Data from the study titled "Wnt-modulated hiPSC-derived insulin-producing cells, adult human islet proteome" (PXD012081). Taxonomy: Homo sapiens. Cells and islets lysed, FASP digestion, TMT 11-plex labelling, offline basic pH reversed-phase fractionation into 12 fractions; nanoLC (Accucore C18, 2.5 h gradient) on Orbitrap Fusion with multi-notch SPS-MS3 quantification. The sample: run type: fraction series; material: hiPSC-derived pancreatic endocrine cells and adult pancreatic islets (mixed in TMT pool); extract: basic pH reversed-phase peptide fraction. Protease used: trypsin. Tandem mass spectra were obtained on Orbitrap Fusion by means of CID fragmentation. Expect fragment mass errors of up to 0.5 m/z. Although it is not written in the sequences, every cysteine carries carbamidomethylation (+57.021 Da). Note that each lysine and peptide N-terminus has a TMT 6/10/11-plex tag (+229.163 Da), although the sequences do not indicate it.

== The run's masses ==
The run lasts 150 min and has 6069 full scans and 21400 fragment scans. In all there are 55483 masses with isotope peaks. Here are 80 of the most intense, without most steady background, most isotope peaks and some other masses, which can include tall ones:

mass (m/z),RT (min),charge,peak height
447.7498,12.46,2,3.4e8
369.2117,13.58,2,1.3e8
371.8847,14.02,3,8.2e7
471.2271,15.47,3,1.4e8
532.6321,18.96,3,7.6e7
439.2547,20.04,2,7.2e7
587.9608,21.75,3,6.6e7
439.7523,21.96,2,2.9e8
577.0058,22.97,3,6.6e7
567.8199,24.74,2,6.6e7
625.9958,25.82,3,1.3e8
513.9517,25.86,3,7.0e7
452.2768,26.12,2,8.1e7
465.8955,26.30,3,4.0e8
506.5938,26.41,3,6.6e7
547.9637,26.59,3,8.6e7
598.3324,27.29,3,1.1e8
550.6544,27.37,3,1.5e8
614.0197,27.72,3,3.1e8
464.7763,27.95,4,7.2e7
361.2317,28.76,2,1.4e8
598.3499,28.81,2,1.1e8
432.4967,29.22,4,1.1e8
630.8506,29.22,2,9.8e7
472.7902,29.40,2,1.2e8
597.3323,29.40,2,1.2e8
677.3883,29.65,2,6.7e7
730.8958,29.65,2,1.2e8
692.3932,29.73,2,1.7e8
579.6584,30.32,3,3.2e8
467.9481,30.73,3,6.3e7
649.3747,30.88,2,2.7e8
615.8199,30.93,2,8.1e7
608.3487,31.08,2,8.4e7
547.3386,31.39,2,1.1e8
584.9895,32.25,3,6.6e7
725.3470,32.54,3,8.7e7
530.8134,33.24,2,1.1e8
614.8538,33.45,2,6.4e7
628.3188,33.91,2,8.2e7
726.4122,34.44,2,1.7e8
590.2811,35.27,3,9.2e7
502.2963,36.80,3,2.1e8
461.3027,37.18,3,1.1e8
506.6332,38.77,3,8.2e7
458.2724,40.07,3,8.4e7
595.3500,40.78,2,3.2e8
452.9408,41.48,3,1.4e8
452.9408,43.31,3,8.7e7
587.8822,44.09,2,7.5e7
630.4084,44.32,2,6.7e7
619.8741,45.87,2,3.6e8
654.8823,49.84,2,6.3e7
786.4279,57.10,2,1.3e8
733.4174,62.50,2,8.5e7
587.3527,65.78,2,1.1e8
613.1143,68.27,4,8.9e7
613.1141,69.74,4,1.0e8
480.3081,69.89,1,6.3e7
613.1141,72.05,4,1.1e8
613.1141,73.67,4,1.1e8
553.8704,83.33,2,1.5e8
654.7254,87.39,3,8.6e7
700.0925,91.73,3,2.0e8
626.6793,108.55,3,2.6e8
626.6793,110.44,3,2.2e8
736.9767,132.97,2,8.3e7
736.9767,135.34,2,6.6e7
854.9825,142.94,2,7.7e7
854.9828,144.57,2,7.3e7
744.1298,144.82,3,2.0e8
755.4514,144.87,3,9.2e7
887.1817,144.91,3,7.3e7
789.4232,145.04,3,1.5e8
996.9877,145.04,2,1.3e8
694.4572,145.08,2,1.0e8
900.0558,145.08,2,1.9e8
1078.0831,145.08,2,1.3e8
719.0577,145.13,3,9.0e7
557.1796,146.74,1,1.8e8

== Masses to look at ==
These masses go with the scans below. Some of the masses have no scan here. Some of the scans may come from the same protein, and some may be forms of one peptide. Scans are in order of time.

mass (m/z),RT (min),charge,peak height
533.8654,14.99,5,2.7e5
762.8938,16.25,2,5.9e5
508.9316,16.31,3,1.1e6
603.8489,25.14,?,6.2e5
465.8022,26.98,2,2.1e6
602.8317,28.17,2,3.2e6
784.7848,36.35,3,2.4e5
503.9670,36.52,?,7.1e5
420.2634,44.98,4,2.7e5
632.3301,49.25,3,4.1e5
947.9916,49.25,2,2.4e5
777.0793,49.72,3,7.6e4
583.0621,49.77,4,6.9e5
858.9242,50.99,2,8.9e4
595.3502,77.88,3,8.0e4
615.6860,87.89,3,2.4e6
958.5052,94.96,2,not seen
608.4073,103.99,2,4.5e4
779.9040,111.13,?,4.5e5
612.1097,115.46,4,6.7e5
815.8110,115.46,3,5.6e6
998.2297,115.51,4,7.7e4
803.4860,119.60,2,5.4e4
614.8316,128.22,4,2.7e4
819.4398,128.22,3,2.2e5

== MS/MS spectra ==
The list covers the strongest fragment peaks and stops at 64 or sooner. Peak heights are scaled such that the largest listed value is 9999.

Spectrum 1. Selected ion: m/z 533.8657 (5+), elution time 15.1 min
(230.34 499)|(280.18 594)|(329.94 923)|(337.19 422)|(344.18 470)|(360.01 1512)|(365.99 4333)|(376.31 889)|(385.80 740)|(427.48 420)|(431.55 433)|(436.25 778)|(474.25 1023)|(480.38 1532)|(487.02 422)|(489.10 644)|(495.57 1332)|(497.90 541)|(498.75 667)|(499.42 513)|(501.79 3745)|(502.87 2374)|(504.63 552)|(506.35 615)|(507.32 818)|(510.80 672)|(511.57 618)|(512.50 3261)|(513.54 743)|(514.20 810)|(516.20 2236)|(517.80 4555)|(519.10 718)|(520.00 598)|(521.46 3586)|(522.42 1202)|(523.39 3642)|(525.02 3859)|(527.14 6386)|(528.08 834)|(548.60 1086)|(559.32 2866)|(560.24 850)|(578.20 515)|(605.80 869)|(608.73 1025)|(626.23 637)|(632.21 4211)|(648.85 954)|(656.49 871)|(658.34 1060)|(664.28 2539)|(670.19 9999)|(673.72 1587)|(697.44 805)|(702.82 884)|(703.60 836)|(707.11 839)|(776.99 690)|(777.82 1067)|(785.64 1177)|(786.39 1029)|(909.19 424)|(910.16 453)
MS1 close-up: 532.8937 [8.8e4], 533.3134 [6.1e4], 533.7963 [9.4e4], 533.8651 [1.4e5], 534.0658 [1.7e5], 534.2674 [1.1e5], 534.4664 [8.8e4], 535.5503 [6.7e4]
What it could be:
1. NTNVNAM(+15.99)HQVTDSHTPCHK, very strong
Ions assigned:
- y3++, 337.19
- b1, 344.18
- y1, 376.31
- y4++, 385.80
- y5++, 436.25
- b3, 559.32
- b3 M+1, 560.24
- y8++, 605.80
- y14+++, 632.21
- y9++, 656.49
- b4, 658.34
- y15+++, 670.19

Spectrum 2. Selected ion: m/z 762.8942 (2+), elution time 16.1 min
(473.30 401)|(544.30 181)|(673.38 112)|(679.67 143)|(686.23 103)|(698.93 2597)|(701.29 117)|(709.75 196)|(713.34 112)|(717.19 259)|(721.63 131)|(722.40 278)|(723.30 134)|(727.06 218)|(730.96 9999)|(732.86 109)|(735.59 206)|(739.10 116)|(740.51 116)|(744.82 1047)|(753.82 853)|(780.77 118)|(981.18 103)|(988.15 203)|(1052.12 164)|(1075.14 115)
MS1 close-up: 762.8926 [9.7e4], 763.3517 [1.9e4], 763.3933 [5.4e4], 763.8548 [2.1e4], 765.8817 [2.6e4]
What it could be:
1. M(+15.99)M(+15.99)QAEEAPK, strong
Ions assigned:
- y2, 473.30
- y3, 544.30
- parent-H2O++, 753.82

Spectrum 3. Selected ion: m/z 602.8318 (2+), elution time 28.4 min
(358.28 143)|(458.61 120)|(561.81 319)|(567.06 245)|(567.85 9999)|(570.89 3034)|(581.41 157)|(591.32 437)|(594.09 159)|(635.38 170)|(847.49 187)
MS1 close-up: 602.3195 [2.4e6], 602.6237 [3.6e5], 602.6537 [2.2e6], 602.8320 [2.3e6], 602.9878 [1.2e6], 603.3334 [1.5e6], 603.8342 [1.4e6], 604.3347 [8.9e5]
What it could be:
1. QPDLTM(+15.99)VR, strong
Ions assigned:
- b1, 358.28

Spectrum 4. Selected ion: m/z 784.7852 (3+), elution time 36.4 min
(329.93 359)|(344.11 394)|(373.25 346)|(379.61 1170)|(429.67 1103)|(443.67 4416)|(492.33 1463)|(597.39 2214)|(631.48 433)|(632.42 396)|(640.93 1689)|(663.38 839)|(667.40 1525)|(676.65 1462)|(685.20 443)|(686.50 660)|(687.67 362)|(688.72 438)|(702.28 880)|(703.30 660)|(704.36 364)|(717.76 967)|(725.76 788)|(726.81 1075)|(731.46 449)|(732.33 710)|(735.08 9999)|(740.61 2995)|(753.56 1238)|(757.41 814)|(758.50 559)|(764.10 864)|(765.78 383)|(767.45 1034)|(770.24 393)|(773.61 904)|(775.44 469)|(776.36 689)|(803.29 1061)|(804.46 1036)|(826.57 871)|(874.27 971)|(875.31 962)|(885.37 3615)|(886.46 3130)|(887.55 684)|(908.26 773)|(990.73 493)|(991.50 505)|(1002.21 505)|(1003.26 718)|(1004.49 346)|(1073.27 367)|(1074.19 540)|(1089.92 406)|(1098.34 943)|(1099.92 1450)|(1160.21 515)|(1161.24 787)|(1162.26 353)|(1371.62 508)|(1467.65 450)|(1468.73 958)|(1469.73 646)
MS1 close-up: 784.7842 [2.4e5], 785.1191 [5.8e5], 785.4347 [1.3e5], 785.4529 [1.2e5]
What it could be:
1. KVAQPPLSAQATGSGQPTR, very strong
Ions assigned:
- y3, 373.25
- b3++, 379.61
- b4++, 443.67
- b7++, 597.39
- b9-NH3++ or b9-H2O++, 667.40
- y14-H2O++, 676.65
- y7-NH3, 685.20
- b2, 686.50
- b2 M+1, 687.67
- y7, 702.28
- b3, 757.41
- b11++, 775.44
- y8, 803.29
- y9, 874.27
- b4, 885.37
- b16++, 990.73
- y10, 1002.21
- y11, 1073.27
- y15, 1467.65

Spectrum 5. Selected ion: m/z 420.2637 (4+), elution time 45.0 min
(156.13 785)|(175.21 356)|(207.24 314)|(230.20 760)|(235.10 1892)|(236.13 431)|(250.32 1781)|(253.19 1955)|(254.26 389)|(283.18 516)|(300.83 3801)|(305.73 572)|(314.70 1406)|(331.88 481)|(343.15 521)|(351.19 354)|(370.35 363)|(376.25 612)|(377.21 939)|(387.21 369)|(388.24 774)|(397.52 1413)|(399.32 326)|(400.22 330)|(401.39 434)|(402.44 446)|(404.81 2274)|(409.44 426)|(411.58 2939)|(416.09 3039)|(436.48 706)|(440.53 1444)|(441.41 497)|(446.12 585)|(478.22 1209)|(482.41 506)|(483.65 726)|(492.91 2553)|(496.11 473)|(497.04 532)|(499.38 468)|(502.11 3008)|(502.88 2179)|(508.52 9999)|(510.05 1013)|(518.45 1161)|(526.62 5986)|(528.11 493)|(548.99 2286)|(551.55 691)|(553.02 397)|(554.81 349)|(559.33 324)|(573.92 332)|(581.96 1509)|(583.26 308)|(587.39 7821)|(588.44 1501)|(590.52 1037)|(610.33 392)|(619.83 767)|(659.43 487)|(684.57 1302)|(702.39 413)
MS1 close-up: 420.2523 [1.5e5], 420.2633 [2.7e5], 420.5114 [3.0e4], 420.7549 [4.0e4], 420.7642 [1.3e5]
What it could be:
1. LRQPFFQKR, very strong
Ions assigned:
- y1, 175.21
- b2++, 250.32
- b1, 343.15
- parent-H2O++++, 416.09
- y5++, 478.22
- b2, 499.38
- b8+++, 502.11
- b6++, 510.05
- y6++, 526.62
- y7++, 590.52

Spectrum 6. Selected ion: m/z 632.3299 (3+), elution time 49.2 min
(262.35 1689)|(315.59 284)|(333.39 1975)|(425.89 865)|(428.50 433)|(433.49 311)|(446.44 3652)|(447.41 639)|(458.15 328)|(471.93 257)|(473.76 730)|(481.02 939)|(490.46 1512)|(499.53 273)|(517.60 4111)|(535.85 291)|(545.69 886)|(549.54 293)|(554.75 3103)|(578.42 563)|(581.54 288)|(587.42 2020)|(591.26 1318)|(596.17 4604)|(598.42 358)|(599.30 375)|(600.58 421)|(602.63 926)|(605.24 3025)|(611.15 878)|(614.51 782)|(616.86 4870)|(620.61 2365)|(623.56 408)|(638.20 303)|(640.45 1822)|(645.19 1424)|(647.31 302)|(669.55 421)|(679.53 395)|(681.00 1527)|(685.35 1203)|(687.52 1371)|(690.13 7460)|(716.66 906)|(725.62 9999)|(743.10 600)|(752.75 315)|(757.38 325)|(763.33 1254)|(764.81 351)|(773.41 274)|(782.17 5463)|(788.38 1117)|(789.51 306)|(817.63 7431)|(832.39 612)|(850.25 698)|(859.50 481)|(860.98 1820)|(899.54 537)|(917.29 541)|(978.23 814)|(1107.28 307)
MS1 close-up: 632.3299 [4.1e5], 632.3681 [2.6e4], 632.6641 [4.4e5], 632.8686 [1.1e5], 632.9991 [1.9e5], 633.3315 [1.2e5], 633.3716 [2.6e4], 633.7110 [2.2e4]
What it could be:
1. M(+15.99)ITGDSQETAVAIASR, very strong
Ions assigned:
- y2, 262.35
- y3, 333.39
- b6++, 425.89
- y4-H2O, 428.50
- y4, 446.44
- y4 M+1, 447.41
- b2, 490.46
- y5-H2O, 499.53
- y5, 517.60
- b8-H2O++, 545.69
- b8++, 554.75
- b3, 591.26
- b9-H2O++, 596.17
- y6-H2O, 598.42
- b9++, 605.24
- y6, 616.86
- a4, 620.61
- b10++, 640.45
- y7-H2O, 669.55
- b11-H2O++, 681.00
- y7, 687.52
- b11++, 690.13
- b12-H2O++, 716.66
- b12++, 725.62
- b5, 763.33
- b13++, 782.17
- y8, 788.38
- y8 M+1, 789.51
- b14++, 817.63
- b15++, 860.98

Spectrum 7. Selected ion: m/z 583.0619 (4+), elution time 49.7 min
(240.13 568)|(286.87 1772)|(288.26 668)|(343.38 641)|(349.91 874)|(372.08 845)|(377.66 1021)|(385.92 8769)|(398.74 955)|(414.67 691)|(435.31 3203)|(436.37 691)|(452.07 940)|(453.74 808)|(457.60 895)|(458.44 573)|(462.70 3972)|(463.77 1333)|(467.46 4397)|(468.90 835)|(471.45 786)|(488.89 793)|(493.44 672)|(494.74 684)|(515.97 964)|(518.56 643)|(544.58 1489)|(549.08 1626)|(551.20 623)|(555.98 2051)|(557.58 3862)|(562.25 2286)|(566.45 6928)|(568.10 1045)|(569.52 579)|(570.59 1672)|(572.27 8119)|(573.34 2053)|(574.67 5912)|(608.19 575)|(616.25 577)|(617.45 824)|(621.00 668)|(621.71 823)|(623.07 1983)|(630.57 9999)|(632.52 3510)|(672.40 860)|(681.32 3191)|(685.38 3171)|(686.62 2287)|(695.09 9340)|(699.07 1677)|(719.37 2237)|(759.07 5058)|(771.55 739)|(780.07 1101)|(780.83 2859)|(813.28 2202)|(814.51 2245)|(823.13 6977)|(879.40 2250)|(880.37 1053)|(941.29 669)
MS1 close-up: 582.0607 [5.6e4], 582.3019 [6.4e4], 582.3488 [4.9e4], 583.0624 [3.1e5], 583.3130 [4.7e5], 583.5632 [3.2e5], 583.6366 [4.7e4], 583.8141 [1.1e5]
What it could be:
1. ARPTDYPTQEQQLHFIR, very strong
Ions assigned:
- y4++, 286.87
- y2, 288.26
- y5++, 343.38
- b5++, 385.92
- y3, 435.31
- y3 M+1, 436.37
- b6++, 467.46
- y7++, 471.45
- b7++, 515.97
- b8++, 566.45
- y4, 572.27
- y4 M+1, 573.34
- b9++, 630.57
- b14+++, 632.52
- b15+++, 681.32
- y5, 685.38
- b10++, 695.09
- y11++, 699.07
- b11++, 759.07
- y12-H2O++, 771.55
- y12++, 780.83
- y6, 813.28
- b12++, 823.13
- b13++ or y14-H2O++, 879.40

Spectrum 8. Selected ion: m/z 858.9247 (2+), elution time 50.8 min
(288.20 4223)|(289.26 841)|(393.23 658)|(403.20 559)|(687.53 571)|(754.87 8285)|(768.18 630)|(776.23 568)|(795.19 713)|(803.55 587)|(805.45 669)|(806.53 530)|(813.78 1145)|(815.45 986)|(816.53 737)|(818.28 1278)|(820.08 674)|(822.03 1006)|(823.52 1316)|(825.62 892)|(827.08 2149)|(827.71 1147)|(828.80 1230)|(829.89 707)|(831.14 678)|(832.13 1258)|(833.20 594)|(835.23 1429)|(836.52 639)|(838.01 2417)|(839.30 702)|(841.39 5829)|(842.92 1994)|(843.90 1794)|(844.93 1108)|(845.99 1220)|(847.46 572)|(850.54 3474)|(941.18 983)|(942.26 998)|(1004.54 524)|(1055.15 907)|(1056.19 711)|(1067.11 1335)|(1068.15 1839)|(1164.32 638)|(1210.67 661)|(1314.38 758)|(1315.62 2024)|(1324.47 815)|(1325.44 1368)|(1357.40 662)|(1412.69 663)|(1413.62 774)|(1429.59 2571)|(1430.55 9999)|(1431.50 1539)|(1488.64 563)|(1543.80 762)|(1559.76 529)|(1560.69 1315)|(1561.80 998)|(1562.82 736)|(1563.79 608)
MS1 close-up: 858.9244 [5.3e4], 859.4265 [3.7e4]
What it could be:
1. YSSFQVNGSDDIR, very strong
Ions assigned:
- y2, 288.20
- b1, 393.23
- y3, 403.20
- y7, 776.23
- y12, 1324.47
- b11-NH3, 1412.69
- b11, 1429.59

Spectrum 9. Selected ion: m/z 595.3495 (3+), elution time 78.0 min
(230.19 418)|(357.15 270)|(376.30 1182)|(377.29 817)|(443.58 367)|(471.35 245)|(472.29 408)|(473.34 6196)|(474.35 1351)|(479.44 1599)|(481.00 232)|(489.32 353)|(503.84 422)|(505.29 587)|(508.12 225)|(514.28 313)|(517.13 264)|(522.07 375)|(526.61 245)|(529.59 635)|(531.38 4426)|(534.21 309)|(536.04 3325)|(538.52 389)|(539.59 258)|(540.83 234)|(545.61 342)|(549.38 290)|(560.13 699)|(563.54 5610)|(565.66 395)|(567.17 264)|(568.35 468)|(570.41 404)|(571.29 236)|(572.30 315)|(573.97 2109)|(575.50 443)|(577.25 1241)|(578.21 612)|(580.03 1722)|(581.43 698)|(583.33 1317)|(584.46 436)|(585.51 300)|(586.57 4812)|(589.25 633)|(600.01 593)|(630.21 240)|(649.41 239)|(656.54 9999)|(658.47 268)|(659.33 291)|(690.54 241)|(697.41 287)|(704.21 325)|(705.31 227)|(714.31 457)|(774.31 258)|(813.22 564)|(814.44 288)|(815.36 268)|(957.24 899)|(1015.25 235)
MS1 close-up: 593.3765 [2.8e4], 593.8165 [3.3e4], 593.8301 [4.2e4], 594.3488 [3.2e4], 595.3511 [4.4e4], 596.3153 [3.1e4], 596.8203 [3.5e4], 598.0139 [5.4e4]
What it could be:
1. GVQQDEALQLPK, very strong
Ions assigned:
- y1, 376.30
- y2, 473.34
- y2 M+1, 474.35
- b7++, 479.44
- b8++, 536.04
- y3, 586.57
- b10++, 656.54
- b7, 957.24

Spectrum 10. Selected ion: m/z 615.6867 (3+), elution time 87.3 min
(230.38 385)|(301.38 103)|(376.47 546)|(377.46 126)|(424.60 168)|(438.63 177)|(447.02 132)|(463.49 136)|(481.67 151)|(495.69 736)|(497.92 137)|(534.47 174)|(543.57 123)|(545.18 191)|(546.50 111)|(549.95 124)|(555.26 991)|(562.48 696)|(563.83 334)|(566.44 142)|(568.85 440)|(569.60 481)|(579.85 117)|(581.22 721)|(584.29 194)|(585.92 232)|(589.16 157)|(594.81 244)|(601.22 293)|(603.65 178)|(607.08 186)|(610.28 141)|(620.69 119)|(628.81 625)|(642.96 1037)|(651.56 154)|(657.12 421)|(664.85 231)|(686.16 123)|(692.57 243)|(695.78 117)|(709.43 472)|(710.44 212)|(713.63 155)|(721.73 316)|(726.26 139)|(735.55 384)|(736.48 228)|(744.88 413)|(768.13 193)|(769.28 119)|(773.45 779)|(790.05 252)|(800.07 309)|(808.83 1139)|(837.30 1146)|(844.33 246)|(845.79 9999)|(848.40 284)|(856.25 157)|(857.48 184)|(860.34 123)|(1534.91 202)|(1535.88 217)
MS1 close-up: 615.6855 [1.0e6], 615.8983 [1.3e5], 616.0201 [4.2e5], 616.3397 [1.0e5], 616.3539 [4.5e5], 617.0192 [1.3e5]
What it could be:
1. AGCKNFFWK, strong
Ions assigned:
- y1, 376.47
- y1 M+1, 377.46
- b5++, 495.69
- y2, 562.48
- b6++, 568.85
- y6++, 664.85
- y3-NH3, 692.57
- y3, 709.43
- y3 M+1, 710.44
- y7++, 744.88

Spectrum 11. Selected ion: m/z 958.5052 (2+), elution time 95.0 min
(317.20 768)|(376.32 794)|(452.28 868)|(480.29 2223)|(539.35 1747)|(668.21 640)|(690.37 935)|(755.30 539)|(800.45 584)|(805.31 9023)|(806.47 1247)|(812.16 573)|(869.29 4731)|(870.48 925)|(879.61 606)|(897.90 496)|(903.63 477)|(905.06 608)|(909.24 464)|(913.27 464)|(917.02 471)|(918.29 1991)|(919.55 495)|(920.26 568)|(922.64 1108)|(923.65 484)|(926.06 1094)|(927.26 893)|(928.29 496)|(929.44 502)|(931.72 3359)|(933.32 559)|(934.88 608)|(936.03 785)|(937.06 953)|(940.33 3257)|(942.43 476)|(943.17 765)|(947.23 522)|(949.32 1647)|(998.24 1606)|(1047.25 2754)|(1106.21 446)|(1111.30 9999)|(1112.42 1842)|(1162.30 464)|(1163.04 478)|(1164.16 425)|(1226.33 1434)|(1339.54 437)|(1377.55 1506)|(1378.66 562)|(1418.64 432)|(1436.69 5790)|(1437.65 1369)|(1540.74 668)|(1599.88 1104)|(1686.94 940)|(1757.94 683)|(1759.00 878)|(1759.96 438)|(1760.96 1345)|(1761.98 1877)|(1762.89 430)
What it could be:
1. SYPLDLEGGSEYK, very strong
Ions assigned:
- b1, 317.20
- y1, 376.32
- a2, 452.28
- b2, 480.29
- y2, 539.35
- y3, 668.21
- b4, 690.37
- y4, 755.30
- y12++, 800.45
- b5, 805.31
- b5 M+1, 806.47
- y5, 812.16
- y6, 869.29
- y6 M+1, 870.48
- b6, 918.29
- parent-H2O++, 949.32
- y7, 998.24
- b7, 1047.25
- y8, 1111.30
- y8 M+1, 1112.42
- y9, 1226.33
- y10, 1339.54
- b11, 1377.55
- b11 M+1, 1378.66
- y11-H2O, 1418.64
- y11, 1436.69
- y11 M+1, 1437.65
- b12, 1540.74
- y12, 1599.88

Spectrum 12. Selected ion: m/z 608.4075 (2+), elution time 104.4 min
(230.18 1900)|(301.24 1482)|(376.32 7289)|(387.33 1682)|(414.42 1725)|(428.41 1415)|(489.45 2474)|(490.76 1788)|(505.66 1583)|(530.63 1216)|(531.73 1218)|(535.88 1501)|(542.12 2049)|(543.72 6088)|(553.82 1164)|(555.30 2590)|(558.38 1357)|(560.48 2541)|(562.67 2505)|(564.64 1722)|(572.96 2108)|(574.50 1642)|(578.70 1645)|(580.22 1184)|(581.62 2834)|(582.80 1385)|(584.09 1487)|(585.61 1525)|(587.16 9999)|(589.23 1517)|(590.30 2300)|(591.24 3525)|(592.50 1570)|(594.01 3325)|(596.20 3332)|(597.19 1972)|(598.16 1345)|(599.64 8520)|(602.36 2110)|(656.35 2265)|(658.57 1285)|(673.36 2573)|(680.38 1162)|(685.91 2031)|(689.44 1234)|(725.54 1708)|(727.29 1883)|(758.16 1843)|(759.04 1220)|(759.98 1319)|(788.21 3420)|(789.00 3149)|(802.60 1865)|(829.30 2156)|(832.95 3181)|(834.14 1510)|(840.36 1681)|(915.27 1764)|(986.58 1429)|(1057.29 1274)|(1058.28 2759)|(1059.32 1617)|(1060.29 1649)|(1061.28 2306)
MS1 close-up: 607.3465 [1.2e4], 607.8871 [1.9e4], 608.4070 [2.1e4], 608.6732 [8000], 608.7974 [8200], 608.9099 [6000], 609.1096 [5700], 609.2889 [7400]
What it could be:
1. ALELALK, very strong
Ions assigned:
- b1, 301.24
- y1, 376.32
- b2, 414.42
- y2, 489.45
- y3, 560.48
- parent-H2O++, 599.64
- b4, 656.35
- y4, 673.36
- y5, 802.60

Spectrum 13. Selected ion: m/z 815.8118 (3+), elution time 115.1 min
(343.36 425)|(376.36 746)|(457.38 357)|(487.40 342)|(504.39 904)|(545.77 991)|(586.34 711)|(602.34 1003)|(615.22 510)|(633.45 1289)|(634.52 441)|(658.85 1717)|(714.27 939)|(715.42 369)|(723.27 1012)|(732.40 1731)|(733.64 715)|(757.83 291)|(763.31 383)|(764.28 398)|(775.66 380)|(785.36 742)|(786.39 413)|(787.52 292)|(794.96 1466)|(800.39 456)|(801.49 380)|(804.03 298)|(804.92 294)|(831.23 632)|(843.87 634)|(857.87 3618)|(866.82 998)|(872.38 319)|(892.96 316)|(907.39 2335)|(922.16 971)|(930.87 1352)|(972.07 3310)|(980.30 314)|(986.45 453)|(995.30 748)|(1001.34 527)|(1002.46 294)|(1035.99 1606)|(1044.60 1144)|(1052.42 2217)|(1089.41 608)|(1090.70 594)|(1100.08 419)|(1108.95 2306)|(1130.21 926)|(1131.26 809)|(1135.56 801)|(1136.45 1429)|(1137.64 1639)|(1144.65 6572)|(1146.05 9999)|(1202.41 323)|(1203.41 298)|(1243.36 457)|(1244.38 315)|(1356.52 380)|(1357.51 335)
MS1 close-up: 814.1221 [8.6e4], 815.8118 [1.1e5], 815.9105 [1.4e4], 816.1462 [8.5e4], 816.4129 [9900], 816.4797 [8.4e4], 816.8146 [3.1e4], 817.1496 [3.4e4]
What it could be:
1. LNEQASEEILKVEQK, very strong
Ions assigned:
- b1, 343.36
- y1, 376.36
- b2, 457.38
- y2, 504.39
- y5++, 545.77
- b3, 586.34
- y6++, 602.34
- y3, 633.45
- y3 M+1, 634.52
- y7++, 658.85
- b4, 714.27
- y8++, 723.27
- y4, 732.40
- b5, 785.36
- b5 M+1, 786.39
- y10++, 831.23
- b11++, 857.87
- y11++, 866.82
- b6, 872.38
- b12++, 907.39
- y12++, 930.87
- y13++, 995.30
- b7, 1001.34
- b7 M+1, 1002.46
- b14++, 1035.99
- y14++, 1052.42
- b10, 1356.52
- b10 M+1, 1357.51

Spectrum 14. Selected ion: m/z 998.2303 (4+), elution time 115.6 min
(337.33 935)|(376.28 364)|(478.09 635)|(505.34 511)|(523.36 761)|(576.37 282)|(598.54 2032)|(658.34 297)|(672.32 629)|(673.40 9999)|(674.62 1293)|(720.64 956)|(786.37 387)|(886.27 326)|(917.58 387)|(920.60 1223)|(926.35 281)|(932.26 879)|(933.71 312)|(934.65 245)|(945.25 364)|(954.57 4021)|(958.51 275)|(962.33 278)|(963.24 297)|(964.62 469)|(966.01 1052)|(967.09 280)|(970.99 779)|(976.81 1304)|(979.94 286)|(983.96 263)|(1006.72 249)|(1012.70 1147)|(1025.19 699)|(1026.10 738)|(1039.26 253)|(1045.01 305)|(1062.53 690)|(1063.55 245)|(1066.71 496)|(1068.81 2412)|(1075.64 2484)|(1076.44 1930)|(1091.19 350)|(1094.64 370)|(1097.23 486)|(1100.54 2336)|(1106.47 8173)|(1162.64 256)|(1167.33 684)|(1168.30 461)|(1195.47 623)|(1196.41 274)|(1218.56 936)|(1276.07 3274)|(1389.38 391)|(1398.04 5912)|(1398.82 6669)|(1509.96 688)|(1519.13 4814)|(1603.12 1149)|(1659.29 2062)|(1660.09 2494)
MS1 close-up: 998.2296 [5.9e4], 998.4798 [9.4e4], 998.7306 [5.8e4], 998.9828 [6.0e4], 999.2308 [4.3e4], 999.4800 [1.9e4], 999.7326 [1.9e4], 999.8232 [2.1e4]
What it could be:
1. DFCVHGGAGGGAGSSGGSSSQTPSTDPFPGSPAIPAEK, strong
Ions assigned:
- y4++, 337.33
- y1, 376.28
- y2, 505.34
- y3, 576.37
- y10++, 598.54
- b12++, 658.34
- y4, 673.40
- y12++, 720.64
- y5, 786.37
- y16++, 920.60
- b6, 945.25
- y7, 954.57
- y17++, 970.99
- b25++, 1218.56
- b26++, 1276.07
- b28++, 1398.04
- b31++, 1519.13
- b33++, 1603.12
- b34++, 1659.29

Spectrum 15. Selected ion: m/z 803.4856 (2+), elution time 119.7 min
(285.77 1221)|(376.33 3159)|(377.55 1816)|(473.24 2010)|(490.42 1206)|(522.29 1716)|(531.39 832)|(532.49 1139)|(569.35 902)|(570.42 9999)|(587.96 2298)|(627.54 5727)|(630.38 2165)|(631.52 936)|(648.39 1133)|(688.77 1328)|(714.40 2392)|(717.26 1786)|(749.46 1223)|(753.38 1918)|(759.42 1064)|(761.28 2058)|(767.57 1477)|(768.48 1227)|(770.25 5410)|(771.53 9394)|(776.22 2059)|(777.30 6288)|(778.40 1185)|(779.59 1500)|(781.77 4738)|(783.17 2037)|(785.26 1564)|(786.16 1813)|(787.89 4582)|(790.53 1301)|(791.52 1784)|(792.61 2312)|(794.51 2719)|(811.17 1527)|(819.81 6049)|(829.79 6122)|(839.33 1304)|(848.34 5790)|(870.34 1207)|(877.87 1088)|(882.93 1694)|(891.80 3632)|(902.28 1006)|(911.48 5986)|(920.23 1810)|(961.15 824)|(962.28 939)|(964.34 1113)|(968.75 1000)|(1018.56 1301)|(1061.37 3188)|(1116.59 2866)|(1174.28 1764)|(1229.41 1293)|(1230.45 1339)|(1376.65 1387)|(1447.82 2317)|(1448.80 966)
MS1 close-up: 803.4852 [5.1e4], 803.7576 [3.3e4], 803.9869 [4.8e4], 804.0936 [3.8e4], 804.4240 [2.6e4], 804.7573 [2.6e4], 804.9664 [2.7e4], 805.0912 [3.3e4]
What it could be:
1. M(+15.99)LLAISELNK, weak
Ions assigned:
- y1, 376.33
- y2-NH3 or b2-NH3, 473.24
- y2 or b2, 490.42
- y4-H2O, 714.40
- parent-H2O++, 794.51
- y5, 819.81
- y8 or b8, 1116.59

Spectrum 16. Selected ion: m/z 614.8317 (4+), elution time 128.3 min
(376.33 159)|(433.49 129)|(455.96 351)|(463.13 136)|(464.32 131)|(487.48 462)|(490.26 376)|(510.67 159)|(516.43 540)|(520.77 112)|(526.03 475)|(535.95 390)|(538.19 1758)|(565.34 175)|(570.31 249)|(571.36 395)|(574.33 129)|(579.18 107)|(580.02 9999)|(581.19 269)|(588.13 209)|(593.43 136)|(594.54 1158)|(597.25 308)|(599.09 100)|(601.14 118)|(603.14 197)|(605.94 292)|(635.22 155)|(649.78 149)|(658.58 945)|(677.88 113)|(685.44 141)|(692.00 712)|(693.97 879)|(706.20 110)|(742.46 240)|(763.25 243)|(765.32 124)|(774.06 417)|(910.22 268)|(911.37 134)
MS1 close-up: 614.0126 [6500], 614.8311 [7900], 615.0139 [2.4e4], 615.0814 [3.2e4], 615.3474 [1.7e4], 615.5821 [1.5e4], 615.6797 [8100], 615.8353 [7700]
What it could be:
1. LTDFGFCAQITPEQSKR, very strong
Ions assigned:
- y6++, 487.48
- y7++, 538.19
- b8++, 571.36
- y8++, 594.54
- y9++, 658.58
- b10++, 692.00
- y10++, 693.97
- b11++, 742.46
- b5, 763.25
- y11++, 774.06

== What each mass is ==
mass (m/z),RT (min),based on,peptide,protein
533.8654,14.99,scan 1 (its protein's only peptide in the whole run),NTNVNAM(+15.99)HQVTDSHTPCHK,URI1 (rests on one peptide)
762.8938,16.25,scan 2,M(+15.99)M(+15.99)QAEEAPK,ATP2C1
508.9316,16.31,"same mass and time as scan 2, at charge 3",M(+15.99)M(+15.99)QAEEAPK,ATP2C1
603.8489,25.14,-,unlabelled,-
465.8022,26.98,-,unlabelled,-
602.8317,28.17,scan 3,QPDLTM(+15.99)VR,GAN
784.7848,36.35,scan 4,KVAQPPLSAQATGSGQPTR,ZNF598
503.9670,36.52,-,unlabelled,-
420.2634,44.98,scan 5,LRQPFFQKR,SET (or a close relative)
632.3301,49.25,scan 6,M(+15.99)ITGDSQETAVAIASR,ATP2C1
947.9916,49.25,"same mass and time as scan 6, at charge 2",M(+15.99)ITGDSQETAVAIASR,ATP2C1
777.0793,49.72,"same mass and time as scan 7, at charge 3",ARPTDYPTQEQQLHFIR,CHKB
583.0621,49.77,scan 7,ARPTDYPTQEQQLHFIR,CHKB
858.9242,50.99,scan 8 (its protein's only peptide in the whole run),YSSFQVNGSDDIR,PAN2 (rests on one peptide)
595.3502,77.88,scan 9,GVQQDEALQLPK,MTO1
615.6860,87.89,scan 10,AGCKNFFWK,SST
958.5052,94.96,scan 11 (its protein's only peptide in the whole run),SYPLDLEGGSEYK,FTSJ1 (rests on one peptide)
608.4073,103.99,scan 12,ALELALK,OSBPL8 (or a close relative)
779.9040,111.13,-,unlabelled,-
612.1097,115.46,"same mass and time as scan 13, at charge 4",LNEQASEEILKVEQK,SET
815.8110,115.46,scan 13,LNEQASEEILKVEQK,SET
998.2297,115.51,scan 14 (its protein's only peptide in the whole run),DFCVHGGAGGGAGSSGGSSSQTPSTDPFPGSPAIPAEK,INTS5 (rests on one peptide)
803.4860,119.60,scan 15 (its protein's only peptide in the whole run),M(+15.99)LLAISELNK (uncertain),"BICC1, if the peptide is right (rests on one peptide)"
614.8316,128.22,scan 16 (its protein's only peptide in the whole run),LTDFGFCAQITPEQSKR,PAK1 (or a close relative) (rests on one peptide)
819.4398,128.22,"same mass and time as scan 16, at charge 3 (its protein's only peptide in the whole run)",LTDFGFCAQITPEQSKR,PAK1 (or a close relative) (rests on one peptide)

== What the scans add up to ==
- Scans 2 and 6: 2 peptides of Calcium-transporting ATPase type 2C member 1 (ATP2C1, P98194). These scans cover residues 247-255 and 568-583 of its 919 residues.
- Scans 5 and 13: 2 peptides of Protein SET (SET, Q01105). These scans cover residues 58-72 and 76-84 of its 290 residues. 1 of the peptides could also come from a close relative.